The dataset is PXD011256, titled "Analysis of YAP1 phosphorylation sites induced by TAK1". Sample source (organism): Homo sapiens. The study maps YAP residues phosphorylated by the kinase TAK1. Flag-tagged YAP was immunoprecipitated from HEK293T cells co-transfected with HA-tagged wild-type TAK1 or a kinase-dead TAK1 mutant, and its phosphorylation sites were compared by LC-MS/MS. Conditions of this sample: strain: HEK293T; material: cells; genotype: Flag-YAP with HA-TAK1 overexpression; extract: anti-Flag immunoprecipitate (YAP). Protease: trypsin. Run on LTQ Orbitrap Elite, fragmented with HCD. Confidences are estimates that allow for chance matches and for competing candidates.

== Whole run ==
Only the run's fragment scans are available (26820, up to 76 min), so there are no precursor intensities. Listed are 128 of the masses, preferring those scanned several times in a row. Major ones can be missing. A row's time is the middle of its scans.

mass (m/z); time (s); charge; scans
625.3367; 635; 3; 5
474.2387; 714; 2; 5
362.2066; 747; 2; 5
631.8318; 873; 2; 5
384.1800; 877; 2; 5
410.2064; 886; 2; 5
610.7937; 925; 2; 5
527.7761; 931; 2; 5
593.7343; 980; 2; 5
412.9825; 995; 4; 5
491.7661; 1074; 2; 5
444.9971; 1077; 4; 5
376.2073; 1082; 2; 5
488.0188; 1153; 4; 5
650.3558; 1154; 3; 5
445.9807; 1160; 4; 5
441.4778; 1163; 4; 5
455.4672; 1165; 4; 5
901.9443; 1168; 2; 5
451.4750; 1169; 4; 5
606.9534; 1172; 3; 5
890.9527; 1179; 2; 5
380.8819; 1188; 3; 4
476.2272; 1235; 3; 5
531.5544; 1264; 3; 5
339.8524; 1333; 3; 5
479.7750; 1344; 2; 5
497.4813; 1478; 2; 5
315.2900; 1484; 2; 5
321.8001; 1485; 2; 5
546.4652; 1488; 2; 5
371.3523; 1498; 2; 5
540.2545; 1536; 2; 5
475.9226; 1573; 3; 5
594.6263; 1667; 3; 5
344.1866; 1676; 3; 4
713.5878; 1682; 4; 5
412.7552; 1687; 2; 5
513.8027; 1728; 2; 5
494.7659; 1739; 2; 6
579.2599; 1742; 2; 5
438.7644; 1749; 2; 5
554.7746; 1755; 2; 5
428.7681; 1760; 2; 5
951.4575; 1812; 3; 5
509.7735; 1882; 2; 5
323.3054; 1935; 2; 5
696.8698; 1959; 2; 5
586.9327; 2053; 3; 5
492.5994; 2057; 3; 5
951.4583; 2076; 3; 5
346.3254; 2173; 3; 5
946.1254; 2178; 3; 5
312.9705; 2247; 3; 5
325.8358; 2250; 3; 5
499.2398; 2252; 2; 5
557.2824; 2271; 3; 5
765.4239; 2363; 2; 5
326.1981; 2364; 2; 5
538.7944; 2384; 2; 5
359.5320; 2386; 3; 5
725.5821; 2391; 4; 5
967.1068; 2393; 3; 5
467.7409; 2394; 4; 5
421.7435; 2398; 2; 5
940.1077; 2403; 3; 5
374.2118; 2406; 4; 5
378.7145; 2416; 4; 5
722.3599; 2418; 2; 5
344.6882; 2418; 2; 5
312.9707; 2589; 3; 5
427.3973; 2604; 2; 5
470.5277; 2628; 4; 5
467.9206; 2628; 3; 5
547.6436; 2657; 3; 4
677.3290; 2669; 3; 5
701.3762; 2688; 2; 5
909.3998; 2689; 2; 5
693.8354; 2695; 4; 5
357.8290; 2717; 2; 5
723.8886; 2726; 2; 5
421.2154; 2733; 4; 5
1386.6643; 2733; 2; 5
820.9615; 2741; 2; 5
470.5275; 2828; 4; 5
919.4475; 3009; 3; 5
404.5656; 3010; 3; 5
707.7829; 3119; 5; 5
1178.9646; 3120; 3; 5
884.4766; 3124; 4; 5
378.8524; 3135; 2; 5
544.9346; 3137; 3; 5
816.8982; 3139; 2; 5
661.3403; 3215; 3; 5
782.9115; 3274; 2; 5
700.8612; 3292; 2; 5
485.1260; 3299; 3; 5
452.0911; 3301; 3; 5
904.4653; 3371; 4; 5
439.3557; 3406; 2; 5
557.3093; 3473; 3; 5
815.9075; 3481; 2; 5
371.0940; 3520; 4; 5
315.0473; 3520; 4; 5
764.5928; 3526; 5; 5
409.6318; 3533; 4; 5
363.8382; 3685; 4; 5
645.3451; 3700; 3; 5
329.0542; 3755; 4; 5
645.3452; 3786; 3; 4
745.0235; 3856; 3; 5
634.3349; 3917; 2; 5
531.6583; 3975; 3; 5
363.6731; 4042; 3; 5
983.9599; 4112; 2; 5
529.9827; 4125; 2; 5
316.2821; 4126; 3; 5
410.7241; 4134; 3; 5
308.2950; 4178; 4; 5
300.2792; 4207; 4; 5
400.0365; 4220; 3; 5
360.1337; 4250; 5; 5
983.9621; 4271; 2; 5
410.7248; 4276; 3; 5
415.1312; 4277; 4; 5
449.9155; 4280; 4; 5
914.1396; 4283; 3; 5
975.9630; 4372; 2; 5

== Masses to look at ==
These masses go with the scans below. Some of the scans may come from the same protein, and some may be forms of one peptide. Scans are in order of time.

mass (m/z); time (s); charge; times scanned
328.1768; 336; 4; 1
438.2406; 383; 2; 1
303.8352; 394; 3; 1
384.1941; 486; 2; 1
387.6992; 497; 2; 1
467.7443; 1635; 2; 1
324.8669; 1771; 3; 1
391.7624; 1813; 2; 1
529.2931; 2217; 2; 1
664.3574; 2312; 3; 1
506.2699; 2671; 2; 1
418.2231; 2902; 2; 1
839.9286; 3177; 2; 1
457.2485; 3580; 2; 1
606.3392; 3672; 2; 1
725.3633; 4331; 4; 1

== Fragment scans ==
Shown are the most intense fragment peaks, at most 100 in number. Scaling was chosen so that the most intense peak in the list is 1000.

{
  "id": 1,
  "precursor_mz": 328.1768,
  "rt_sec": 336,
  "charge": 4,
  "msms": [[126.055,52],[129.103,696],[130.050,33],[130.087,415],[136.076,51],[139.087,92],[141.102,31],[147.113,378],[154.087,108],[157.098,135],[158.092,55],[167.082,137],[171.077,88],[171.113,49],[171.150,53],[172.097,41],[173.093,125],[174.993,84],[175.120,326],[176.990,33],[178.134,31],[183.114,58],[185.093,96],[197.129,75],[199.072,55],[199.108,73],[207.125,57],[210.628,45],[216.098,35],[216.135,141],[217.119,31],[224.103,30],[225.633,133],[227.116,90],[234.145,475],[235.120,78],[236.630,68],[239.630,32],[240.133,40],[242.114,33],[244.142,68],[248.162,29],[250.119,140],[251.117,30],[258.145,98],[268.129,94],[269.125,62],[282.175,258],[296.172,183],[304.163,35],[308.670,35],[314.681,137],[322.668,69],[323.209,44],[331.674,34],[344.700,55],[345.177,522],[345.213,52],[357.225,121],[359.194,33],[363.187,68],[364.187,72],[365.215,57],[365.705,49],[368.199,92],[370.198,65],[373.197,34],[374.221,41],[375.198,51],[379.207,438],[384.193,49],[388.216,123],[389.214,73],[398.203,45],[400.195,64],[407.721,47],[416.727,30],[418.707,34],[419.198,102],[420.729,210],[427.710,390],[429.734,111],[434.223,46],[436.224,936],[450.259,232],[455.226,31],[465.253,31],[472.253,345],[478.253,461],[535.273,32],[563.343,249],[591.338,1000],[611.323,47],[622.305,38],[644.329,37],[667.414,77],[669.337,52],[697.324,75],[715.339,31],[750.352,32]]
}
Best match: ISRPHPSTAESK (prob. 0.99)
Interpreted peaks: 129.103 y1-H2O; 130.087 y1-NH3; 147.113 y1; 173.093 y3-H2O 2+; 183.114 b2-H2O; 216.135 y2-H2O; 217.119 y2-NH3; 234.145 y2; 296.172 b5 2+; 344.700 b6 2+; 345.177 y3-H2O; 357.225 b3; 363.187 y3; 379.207 b7-H2O 2+; 388.216 b7 2+; 429.734 b8-H2O 2+; 434.223 y4; 465.253 b9-H2O 2+; 478.253 internal SRPH; 535.273 y5; 563.343 a5; 591.338 b5; 622.305 y6

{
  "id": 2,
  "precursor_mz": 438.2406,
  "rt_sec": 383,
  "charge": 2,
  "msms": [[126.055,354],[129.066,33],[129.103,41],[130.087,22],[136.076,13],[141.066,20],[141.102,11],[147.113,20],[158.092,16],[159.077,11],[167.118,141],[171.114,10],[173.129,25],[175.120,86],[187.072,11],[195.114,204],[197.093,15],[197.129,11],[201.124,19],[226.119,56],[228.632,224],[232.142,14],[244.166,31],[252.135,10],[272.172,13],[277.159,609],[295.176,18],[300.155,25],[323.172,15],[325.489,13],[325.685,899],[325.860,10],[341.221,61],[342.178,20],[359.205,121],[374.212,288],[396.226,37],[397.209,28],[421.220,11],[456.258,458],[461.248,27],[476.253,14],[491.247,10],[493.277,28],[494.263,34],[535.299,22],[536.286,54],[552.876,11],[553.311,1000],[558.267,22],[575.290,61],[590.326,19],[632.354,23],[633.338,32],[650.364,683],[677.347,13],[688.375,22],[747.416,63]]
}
Best match: GAPPPPPSR (prob. 0.99)
Interpreted peaks: 129.066 b2; 158.092 y1-NH3; 167.118 internal PP-CO; 175.120 y1; 195.114 internal PP; 226.119 b3; 228.632 y4 2+; 277.159 y5 2+; 295.176 a4; 323.172 b4; 325.685 y6 2+; 342.178 y3-NH3; 359.205 y3; 374.212 y7 2+; 456.258 y4; 476.253 internal PPPPS; 535.299 y5-H2O; 536.286 y5-NH3; 553.311 y5; 632.354 y6-H2O; 633.338 y6-NH3; 650.364 y6; 747.416 y7

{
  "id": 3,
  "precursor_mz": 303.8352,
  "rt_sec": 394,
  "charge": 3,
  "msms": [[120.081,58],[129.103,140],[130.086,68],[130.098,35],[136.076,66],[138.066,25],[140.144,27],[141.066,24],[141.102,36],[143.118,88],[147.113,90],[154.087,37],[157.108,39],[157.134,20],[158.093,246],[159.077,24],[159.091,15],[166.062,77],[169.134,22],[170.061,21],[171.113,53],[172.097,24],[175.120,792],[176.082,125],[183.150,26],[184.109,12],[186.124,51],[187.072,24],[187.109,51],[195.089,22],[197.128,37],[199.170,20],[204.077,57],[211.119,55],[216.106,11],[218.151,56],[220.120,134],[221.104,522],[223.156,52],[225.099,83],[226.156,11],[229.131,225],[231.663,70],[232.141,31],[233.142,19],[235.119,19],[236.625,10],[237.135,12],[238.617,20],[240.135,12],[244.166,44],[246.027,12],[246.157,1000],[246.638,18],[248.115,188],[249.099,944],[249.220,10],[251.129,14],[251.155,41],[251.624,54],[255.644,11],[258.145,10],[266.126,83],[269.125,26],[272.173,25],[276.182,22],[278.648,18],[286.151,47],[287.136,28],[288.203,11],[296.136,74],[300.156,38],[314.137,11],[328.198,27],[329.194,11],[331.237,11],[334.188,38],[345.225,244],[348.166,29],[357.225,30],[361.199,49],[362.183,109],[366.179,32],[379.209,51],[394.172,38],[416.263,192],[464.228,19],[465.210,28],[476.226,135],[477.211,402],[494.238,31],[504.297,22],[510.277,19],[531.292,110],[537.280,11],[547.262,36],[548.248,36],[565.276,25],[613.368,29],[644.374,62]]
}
Best match: QHIDAVAR (prob. 0.99)
Interpreted peaks: 143.118 internal AV-CO; 157.108 y1-H2O; 158.093 y1-NH3; 159.077 internal DA-CO; 171.113 internal AV; 175.120 y1; 187.072 internal DA; 229.131 y2-NH3; 238.617 b4-H2O 2+; 246.157 y2; 248.115 b2-H2O; 249.099 b2-NH3; 266.126 b2; 300.156 internal IDA; 328.198 y3-NH3; 345.225 y3; 361.199 b3-H2O; 362.183 b3-NH3; 366.179 internal HID; 379.209 b3; 416.263 y4; 476.226 b4-H2O; 477.211 b4-NH3; 494.238 b4; 531.292 y5; 537.280 a5; 547.262 b5-H2O; 548.248 b5-NH3; 565.276 b5; 644.374 y6

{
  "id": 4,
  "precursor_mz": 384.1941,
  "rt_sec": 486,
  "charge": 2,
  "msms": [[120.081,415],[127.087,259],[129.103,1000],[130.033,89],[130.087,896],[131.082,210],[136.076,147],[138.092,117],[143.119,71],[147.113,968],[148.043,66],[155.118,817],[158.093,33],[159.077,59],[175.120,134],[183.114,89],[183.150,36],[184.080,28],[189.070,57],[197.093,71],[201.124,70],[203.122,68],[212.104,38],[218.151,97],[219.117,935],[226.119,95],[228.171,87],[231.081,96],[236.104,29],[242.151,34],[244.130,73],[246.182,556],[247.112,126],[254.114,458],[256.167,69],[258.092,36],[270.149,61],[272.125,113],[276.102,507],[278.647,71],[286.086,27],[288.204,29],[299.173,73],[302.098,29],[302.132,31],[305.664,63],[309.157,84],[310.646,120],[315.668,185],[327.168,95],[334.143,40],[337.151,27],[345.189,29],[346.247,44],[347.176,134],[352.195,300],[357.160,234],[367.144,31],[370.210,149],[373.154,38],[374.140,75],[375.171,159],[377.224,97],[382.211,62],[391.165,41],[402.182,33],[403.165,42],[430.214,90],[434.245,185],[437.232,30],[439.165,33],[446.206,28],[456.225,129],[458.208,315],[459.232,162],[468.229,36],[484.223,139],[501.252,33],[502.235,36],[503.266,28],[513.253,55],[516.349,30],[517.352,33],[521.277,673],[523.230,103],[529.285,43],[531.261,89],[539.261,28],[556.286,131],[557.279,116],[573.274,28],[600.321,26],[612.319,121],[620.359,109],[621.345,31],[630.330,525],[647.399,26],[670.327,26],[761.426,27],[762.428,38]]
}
Best match: M(+15.99)VSGMVK (prob. 0.99)
Interpreted peaks: 129.103 y1-H2O; 130.087 y1-NH3; 147.113 y1; 183.114 b2-CH4SO; 219.117 a2; 226.119 internal VSG-H2O; 228.171 y2-H2O; 244.130 internal VSG; 246.182 y2; 247.112 b2; 258.092 internal SGM-H2O; 276.102 internal SGM; 327.168 b4-CH4SO; 334.143 b3; 352.195 prec-CH4SO 2+; 373.154 b4-H2O; 375.171 internal VSGM; 377.224 y3; 391.165 b4; 434.245 y4; 458.208 b5-CH4SO; 503.266 y5-H2O; 521.277 y5; 557.279 b6-CH4SO

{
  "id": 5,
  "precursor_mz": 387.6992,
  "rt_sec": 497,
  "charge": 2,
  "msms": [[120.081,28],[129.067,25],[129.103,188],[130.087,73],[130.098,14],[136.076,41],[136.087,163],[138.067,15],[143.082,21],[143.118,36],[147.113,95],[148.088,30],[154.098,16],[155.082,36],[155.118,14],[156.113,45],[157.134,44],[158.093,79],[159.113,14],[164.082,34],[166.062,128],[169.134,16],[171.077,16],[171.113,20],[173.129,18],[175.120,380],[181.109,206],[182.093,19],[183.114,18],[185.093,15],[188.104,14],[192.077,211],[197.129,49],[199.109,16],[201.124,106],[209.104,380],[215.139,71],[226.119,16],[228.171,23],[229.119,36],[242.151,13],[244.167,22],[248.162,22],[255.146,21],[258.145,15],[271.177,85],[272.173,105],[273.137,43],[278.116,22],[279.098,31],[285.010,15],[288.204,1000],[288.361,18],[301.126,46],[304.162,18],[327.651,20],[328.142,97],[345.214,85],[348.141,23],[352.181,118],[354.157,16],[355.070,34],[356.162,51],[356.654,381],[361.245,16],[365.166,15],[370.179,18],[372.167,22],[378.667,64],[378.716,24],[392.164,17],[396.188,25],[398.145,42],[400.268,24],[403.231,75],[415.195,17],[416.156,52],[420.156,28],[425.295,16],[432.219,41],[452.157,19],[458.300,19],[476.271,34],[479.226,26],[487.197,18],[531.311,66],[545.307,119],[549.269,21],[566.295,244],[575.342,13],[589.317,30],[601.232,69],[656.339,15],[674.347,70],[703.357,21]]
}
Best match: AGGDWLR (prob. 0.45)
Interpreted peaks: 129.067 b2; 158.093 a3; 175.120 y1; 271.177 y2-NH3; 288.204 y2; 352.181 y6 2+; 416.156 internal GGDW; 487.197 b5; 589.317 y4; 703.357 y6

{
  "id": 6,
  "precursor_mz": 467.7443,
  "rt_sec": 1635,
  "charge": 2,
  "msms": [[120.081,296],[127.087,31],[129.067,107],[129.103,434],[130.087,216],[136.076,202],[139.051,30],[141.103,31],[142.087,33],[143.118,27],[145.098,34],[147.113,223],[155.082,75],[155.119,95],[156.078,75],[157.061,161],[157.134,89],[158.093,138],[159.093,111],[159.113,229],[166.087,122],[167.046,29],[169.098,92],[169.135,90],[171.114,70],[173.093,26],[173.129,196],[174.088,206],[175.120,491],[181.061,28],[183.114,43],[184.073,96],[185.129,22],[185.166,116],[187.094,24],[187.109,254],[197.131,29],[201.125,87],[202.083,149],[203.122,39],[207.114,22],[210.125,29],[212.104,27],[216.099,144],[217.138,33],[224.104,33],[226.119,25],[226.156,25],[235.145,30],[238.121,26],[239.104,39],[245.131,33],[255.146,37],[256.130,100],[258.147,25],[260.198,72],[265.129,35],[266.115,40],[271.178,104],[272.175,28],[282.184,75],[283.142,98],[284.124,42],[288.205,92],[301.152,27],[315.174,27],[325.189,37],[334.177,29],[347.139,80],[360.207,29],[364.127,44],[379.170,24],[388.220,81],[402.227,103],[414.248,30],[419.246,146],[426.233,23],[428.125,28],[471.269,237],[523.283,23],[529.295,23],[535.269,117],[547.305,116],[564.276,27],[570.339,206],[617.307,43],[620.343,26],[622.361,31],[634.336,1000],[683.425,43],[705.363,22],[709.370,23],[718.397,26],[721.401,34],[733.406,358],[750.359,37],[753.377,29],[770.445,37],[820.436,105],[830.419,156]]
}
Best match: NSVSQMLR (prob. 0.99)
Interpreted peaks: 158.093 y1-NH3; 174.088 a2; 175.120 y1; 184.073 b2-H2O; 202.083 b2; 271.178 y2-NH3; 283.142 b3-H2O; 284.124 b3-NH3; 288.205 y2; 301.152 b3; 347.139 internal SQM; 419.246 y3; 529.295 y4-H2O; 547.305 y4; 617.307 y5-NH3; 634.336 y5; 733.406 y6; 820.436 y7

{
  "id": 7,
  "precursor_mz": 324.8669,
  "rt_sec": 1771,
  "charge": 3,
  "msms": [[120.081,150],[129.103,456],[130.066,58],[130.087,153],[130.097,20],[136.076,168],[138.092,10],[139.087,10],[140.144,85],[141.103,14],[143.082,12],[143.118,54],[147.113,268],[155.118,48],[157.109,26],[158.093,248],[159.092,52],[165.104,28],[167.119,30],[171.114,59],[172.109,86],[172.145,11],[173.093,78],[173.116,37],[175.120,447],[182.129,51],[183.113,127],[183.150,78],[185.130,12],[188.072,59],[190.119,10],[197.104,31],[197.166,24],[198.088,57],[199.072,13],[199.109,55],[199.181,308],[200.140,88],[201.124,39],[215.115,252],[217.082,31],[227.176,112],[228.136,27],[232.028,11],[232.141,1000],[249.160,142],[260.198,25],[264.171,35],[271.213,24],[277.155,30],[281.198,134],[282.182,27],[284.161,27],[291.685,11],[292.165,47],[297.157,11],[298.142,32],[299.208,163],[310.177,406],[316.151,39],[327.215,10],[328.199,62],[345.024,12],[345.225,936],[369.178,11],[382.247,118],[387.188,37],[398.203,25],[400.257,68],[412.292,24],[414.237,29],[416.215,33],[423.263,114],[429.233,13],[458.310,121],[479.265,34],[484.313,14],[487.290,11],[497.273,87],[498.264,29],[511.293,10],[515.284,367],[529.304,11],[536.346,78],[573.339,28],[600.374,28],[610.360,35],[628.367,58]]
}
Best match: KAVTDLLGR (prob. 0.99)
Interpreted peaks: 141.103 b3-H2O 2+; 143.118 internal AV-CO; 157.109 y1-H2O; 158.093 y1-NH3; 171.114 internal AV; 172.145 a2; 173.116 y3 2+; 175.120 y1; 182.129 b2-H2O; 183.113 b2-NH3; 199.072 internal TD-H2O; 199.181 internal LL-CO; 200.140 b2; 201.124 internal VT; 215.115 y2-NH3; 217.082 internal TD; 227.176 internal LL; 232.141 y2; 271.213 a3; 281.198 b3-H2O; 282.182 b3-NH3; 298.142 internal VTD-H2O; 299.208 b3; 316.151 internal VTD; 327.215 y3-H2O; 328.199 y3-NH3; 345.225 y3; 382.247 b4-H2O; 387.188 internal AVTD; 400.257 b4; 414.237 y8-NH3 2+; 429.233 internal VTDL; 458.310 y4; 487.290 a5; 497.273 b5-H2O; 515.284 b5; 573.339 y5; 600.374 a6; 610.360 b6-H2O; 628.367 b6

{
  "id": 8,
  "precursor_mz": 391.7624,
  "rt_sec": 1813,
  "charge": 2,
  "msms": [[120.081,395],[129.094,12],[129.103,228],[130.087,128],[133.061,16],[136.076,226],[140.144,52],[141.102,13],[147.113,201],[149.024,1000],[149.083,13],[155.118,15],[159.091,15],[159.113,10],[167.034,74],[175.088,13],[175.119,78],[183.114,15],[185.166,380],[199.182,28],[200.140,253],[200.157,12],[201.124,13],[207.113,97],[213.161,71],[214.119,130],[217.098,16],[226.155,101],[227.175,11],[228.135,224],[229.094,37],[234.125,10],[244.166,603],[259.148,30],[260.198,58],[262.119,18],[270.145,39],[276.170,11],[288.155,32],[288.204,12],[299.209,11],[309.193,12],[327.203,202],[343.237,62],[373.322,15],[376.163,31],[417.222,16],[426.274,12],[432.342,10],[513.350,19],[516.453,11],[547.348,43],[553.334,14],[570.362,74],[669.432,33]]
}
Best match: LVNIVPK (prob. 0.90)
Interpreted peaks: 129.103 y1-H2O; 130.087 y1-NH3; 147.113 y1; 185.166 a2; 213.161 b2; 226.155 y2-H2O; 244.166 y2; 299.209 a3; 309.193 b3-H2O; 327.203 b3; 343.237 y3; 426.274 internal VNIV; 553.334 y5-NH3; 570.362 y5; 669.432 y6

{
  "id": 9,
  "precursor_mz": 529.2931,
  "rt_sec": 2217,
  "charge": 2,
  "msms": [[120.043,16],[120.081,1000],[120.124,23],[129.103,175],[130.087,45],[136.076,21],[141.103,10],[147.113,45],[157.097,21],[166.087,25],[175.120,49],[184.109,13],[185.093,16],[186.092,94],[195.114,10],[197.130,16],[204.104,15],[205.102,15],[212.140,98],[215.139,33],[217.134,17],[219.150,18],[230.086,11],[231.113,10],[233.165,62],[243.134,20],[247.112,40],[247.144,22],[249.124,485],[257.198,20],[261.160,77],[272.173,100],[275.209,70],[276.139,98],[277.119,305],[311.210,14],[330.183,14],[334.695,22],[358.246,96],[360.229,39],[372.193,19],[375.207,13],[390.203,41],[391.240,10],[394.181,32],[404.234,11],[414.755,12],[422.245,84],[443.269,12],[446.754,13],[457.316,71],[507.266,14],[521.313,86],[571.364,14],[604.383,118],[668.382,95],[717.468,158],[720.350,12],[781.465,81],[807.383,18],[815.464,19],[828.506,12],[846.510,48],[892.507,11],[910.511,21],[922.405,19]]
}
Best match: FELFVM(+15.99)KK (prob. 0.99)
Interpreted peaks: 120.081 F immonium; 129.103 y1-H2O; 130.087 y1-NH3; 147.113 y1; 215.139 internal EL-CO; 219.150 internal FV-CO; 243.134 internal EL; 247.112 internal VM(+15.99); 247.144 internal FV; 249.124 a2; 257.198 y2-H2O; 261.160 y4 2+; 275.209 y2; 276.139 internal M(+15.99)K; 277.119 b2; 334.695 y5 2+; 358.246 y3-CH4SO; 360.229 internal LFV; 372.193 b3-H2O; 375.207 internal VM(+15.99)K; 390.203 b3; 391.240 y6 2+; 394.181 internal FVM(+15.99); 404.234 y3-H2O; 422.245 y3; 446.754 y7-H2O 2+; 457.316 y4-CH4SO; 507.266 internal LFVM(+15.99); 521.313 y4; 604.383 y5-CH4SO; 668.382 y5; 717.468 y6-CH4SO; 781.465 y6; 846.510 y7-CH4SO; 892.507 y7-H2O; 910.511 y7

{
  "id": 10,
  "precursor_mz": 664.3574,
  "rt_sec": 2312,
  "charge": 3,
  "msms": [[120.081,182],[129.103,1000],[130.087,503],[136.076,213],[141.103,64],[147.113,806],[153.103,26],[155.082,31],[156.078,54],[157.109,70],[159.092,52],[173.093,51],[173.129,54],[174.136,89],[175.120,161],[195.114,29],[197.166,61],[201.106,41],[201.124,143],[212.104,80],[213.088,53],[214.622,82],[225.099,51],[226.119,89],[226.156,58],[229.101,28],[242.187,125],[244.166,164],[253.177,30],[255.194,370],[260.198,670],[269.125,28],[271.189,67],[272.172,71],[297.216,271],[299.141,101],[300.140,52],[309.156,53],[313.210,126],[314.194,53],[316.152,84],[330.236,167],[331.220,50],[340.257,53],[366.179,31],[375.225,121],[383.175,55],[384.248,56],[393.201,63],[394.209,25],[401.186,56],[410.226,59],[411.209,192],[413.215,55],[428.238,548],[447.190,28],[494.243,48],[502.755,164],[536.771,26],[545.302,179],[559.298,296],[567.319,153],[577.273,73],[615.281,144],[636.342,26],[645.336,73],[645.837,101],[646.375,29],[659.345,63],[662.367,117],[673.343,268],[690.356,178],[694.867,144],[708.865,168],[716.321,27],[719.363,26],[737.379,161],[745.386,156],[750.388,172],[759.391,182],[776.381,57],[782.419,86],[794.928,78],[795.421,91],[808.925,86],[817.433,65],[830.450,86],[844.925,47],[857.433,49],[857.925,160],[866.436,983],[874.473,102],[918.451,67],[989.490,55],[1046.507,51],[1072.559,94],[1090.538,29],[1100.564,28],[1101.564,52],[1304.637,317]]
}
Best match: RRDPPNGPNLPMATVDIK (prob. 0.99)
Interpreted peaks: 129.103 y1-H2O; 130.087 y1-NH3; 147.113 y1; 155.082 internal GP; 157.109 b2 2+; 173.093 internal AT; 173.129 internal TV-CO; 195.114 internal PP; 201.106 internal PM-CO; 201.124 internal TV; 212.104 internal PN; 213.088 internal DP; 214.622 b3 2+; 229.101 internal PM; 242.187 y2-H2O; 260.198 y2; 269.125 internal PNG; 300.140 internal PMA; 309.156 internal PPN; 313.210 b2; 316.152 internal TVD; 366.179 internal PPNG; 375.225 y3; 401.186 internal PMAT; 410.226 b3-H2O; 411.209 b3-NH3; 428.238 b3; 494.243 b9-NH3 2+; 502.755 b9 2+; 559.298 b10 2+; 577.273 internal PPNGPN; 615.281 internal PMATVD; 646.375 y6; 673.343 b12 2+; 708.865 b13 2+; 719.363 b6-NH3; 750.388 b14-H2O 2+; 759.391 b14 2+; 776.381 b7-NH3; 782.419 y15 2+; 808.925 b15 2+; 857.925 b16-NH3 2+; 866.436 b16 2+; 874.473 y8; 1100.564 b10-NH3

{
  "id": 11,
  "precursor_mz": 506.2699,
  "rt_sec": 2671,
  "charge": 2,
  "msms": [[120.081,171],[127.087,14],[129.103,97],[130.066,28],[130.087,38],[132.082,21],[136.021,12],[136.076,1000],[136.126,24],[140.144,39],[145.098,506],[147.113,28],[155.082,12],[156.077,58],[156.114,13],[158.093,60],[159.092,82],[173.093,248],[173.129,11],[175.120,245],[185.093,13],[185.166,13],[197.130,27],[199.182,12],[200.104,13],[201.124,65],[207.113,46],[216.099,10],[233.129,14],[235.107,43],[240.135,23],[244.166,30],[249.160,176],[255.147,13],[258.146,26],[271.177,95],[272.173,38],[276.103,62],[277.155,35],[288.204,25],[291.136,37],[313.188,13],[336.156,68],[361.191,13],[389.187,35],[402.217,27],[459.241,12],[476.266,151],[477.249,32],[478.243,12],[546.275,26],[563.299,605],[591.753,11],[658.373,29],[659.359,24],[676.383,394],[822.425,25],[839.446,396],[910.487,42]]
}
Best match: ATYKEMIR (prob. 0.40)
Interpreted peaks: 136.076 Y immonium; 145.098 a2; 155.082 b2-H2O; 158.093 y1-NH3; 173.093 b2; 175.120 y1; 240.135 internal KE-H2O; 258.146 internal KE; 271.177 y2-NH3; 288.204 y2; 336.156 b3; 389.187 internal KEM; 402.217 y3-NH3; 658.373 y5-H2O; 659.359 y5-NH3; 676.383 y5; 822.425 y6-NH3; 839.446 y6

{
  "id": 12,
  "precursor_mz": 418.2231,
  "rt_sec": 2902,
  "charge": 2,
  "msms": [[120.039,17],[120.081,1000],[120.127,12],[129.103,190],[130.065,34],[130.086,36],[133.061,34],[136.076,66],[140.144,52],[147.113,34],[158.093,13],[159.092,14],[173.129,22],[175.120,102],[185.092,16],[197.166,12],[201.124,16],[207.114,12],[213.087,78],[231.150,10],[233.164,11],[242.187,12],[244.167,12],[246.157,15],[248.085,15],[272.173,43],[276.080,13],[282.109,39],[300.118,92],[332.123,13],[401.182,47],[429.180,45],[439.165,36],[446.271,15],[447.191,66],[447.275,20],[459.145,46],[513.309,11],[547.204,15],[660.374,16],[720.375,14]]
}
Best match: unassigned

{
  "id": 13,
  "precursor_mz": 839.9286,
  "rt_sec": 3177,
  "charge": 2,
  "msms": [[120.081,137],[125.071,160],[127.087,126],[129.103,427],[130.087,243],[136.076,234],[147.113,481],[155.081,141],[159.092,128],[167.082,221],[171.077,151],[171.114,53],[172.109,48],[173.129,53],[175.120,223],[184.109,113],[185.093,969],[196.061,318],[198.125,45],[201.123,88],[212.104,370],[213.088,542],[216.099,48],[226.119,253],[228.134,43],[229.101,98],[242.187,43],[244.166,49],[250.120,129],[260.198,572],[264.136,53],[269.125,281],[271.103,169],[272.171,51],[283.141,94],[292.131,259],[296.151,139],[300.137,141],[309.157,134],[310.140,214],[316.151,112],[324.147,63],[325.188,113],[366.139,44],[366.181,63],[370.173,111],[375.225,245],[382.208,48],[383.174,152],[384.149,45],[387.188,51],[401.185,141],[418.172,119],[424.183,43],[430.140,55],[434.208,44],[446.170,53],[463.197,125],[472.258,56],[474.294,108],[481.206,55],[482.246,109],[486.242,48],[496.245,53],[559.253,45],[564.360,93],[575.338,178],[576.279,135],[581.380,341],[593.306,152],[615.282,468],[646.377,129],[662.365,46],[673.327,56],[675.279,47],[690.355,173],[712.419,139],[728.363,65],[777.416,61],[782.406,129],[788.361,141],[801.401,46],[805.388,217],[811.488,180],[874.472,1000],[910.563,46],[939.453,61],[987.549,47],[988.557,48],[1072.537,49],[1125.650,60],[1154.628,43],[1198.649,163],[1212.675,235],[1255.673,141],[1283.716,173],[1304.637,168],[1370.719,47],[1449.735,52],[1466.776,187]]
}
Against scan 10, this peptide measures about 312.21 Da lighter. Shared peaks include that scan's y1, y2, y3, y6, y8 and y15 2+.
Best match: DPPNGPNLPMATVDIK (prob. 0.99)
Interpreted peaks: 127.087 internal GP-CO; 129.103 y1-H2O; 130.087 y1-NH3; 147.113 y1; 155.081 internal GP; 173.129 internal TV-CO; 184.109 internal PN-CO; 185.093 a2; 201.123 internal TV; 212.104 internal PN; 213.088 b2; 228.134 internal NL; 229.101 internal PM; 242.187 y2-H2O; 260.198 y2; 269.125 internal PNG; 292.131 b3-H2O; 300.137 internal PMA; 309.157 internal PPN; 310.140 b3; 316.151 internal TVD; 325.188 internal PNL; 366.181 internal PPNG; 375.225 y3; 382.208 internal GPNL; 387.188 internal ATVD; 401.185 internal PMAT; 424.183 b4; 463.197 b5-H2O; 474.294 y4; 481.206 b5; 575.338 y5; 593.306 internal PNGPNL; 615.282 internal PMATVD; 646.377 y6; 675.279 b7-NH3; 777.416 y7; 782.406 y15 2+; 788.361 b8-NH3; 805.388 b8; 874.472 y8; 987.549 y9; 988.557 y9 iso1; 1198.649 y11; 1255.673 y12; 1304.637 b13; 1449.735 y14-NH3; 1466.776 y14

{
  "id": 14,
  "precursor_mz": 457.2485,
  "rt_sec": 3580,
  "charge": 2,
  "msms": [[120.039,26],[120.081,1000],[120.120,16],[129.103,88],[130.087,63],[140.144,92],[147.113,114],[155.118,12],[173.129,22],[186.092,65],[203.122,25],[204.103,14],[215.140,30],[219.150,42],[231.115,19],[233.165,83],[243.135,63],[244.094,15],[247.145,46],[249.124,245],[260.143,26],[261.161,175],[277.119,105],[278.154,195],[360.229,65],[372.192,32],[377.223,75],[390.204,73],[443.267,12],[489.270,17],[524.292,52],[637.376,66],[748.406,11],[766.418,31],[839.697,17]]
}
Compared with scan 9, the neutral mass is about 144.09 Da lighter. Recurring here: scan 9's b2, b3 and y1. Moved by the same mass: that scan's y3 to 278.154 (y2 here), y4 to 377.223 (y3 here), y5 to 524.292 (y4 here), y6 to 637.376 (y5 here), y7 to 766.418 (y6 here).
Best match: FELFVMK (prob. 0.99)
Interpreted peaks: 120.081 F immonium; 129.103 y1-H2O; 130.087 y1-NH3; 147.113 y1; 203.122 internal VM-CO; 215.140 internal EL-CO; 219.150 internal FV-CO; 231.115 internal VM; 233.165 internal LF-CO; 243.135 internal EL; 247.145 internal FV; 249.124 a2; 260.143 y2-H2O; 261.161 internal LF; 277.119 b2; 278.154 y2; 360.229 internal LFV; 372.192 b3-H2O; 377.223 y3; 390.204 b3; 489.270 internal ELFV; 524.292 y4; 637.376 y5; 748.406 y6-H2O; 766.418 y6

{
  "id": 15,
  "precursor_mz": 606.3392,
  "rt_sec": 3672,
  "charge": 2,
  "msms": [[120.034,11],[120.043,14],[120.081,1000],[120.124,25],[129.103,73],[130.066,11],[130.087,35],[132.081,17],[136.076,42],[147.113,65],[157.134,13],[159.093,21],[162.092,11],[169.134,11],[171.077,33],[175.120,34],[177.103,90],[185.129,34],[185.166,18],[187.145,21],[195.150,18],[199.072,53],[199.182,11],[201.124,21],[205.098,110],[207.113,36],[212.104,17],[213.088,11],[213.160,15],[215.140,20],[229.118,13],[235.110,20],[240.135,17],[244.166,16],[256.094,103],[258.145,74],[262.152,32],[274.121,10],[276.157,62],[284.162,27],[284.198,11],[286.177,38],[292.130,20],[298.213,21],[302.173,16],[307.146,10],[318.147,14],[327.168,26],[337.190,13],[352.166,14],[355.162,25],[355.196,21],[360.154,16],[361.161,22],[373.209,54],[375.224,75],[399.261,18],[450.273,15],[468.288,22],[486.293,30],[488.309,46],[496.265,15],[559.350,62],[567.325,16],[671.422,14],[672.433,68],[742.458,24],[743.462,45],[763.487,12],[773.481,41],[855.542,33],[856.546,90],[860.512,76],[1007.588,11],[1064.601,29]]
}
Best match: FGFSTLALVEK (prob. 0.99)
Interpreted peaks: 120.081 F immonium; 129.103 y1-H2O; 130.087 y1-NH3; 147.113 y1; 157.134 internal LA-CO; 177.103 a2; 185.129 internal LA; 185.166 internal LV-CO; 187.145 internal TL-CO; 201.124 internal VE-CO; 205.098 b2; 207.113 internal FS-CO; 213.160 internal LV; 215.140 internal TL; 229.118 internal VE; 235.110 internal FS; 258.145 y2-H2O; 274.121 internal GFS-H2O; 276.157 y2; 284.162 internal STL-H2O; 284.198 internal ALV; 286.177 internal TLA; 292.130 internal GFS; 298.213 internal LAL; 302.173 internal STL; 352.166 b3; 373.209 internal STLA; 375.224 y3; 399.261 internal TLAL; 488.309 y4; 559.350 y5; 672.433 y6; 773.481 y7; 860.512 y8; 1007.588 y9; 1064.601 y10

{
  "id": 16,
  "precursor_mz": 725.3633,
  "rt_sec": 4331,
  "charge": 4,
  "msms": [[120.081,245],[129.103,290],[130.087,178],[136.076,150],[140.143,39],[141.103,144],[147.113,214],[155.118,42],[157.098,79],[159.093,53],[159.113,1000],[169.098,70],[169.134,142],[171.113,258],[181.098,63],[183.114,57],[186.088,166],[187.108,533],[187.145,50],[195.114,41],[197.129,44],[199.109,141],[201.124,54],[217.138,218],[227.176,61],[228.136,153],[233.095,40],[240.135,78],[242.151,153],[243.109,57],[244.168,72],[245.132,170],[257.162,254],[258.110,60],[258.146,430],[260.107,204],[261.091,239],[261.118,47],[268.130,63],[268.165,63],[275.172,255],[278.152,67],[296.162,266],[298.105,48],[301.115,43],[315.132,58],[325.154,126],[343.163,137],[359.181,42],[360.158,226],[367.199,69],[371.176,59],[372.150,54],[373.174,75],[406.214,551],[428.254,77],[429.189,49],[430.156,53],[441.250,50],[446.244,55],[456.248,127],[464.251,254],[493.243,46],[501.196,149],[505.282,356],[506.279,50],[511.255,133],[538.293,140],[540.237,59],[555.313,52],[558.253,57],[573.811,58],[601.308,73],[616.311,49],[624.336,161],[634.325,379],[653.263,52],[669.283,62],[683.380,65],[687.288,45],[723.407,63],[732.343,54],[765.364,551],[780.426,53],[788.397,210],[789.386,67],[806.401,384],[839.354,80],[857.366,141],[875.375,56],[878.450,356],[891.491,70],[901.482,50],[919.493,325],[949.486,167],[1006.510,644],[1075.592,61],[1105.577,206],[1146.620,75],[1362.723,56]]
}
Best match: SVADGQESTPPTPAPTSGIVGALMEVMQK (prob. 0.99)
Interpreted peaks: 129.103 y1-H2O; 130.087 y1-NH3; 147.113 y1; 157.098 internal VG; 159.113 a2; 169.098 b2-H2O; 171.113 internal VA; 181.098 internal TP-H2O; 186.088 internal GQ; 187.108 b2; 195.114 internal PP; 199.109 internal TP; 217.138 internal LM-CO; 228.136 internal VGA; 233.095 internal ME-CO; 240.135 b3-H2O; 242.151 internal GAL; 245.132 internal LM; 257.162 y2-H2O; 258.110 internal QE; 258.146 b3; 260.107 internal MQ; 261.091 internal ME; 275.172 y2; 278.152 internal TPP-H2O; 296.162 internal TPP; 301.115 internal DGQ; 315.132 internal GQE; 343.163 internal VADG; 360.158 internal MEV; 367.199 internal PTPA; 372.150 internal ADGQ; 373.174 b4; 406.214 y3; 430.156 internal DGQE; 456.248 internal PTSGI; 464.251 internal PPTPA; 505.282 y4; 511.255 internal PAPTSG; 555.313 internal PTSGIV; 558.253 b6; 616.311 y5-H2O; 634.325 y5; 669.283 b7-H2O; 765.364 y6; 857.366 b9-H2O; 875.375 b9; 878.450 y7; 949.486 y8; 1006.510 y9; 1105.577 y10; 1362.723 y13

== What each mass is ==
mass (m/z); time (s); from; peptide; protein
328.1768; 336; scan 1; ISRPHPSTAESK; LARP4
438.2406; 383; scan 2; GAPPPPPSR; WASL
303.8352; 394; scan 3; QHIDAVAR; DDX24
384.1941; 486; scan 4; M(+15.99)VSGMVK; KARS1
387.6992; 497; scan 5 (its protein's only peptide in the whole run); AGGDWLR (only a guess); RUSC2, if the peptide is right (rests on one peptide)
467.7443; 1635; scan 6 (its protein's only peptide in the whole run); NSVSQMLR; POLR1B (rests on one peptide)
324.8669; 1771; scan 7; KAVTDLLGR; WASL
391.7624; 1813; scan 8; LVNIVPK; PPHLN1
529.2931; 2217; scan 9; FELFVM(+15.99)KK; KARS1
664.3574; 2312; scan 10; RRDPPNGPNLPMATVDIK; WASL
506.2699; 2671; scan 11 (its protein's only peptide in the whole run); ATYKEMIR (only a guess); PTPRU, if the peptide is right (rests on one peptide)
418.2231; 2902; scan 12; unlabelled; -
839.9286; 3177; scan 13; DPPNGPNLPMATVDIK; WASL
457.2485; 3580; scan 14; FELFVMK; KARS1
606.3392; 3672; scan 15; FGFSTLALVEK; MAPKAP1
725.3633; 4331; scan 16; SVADGQESTPPTPAPTSGIVGALMEVMQK; WASL

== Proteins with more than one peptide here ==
- Scans 2, 7, 10, 13 and 16: 5 peptides of Actin nucleation-promoting factor WASL (WASL, O00401). These scans cover residues 132-140, 148-165, 308-316 and 449-477 of its 505 residues.
- Scans 4, 9 and 14: 3 peptides of Lysine--tRNA ligase (KARS1, Q15046). These scans cover residues 357-363 and 486-493 of its 597 residues.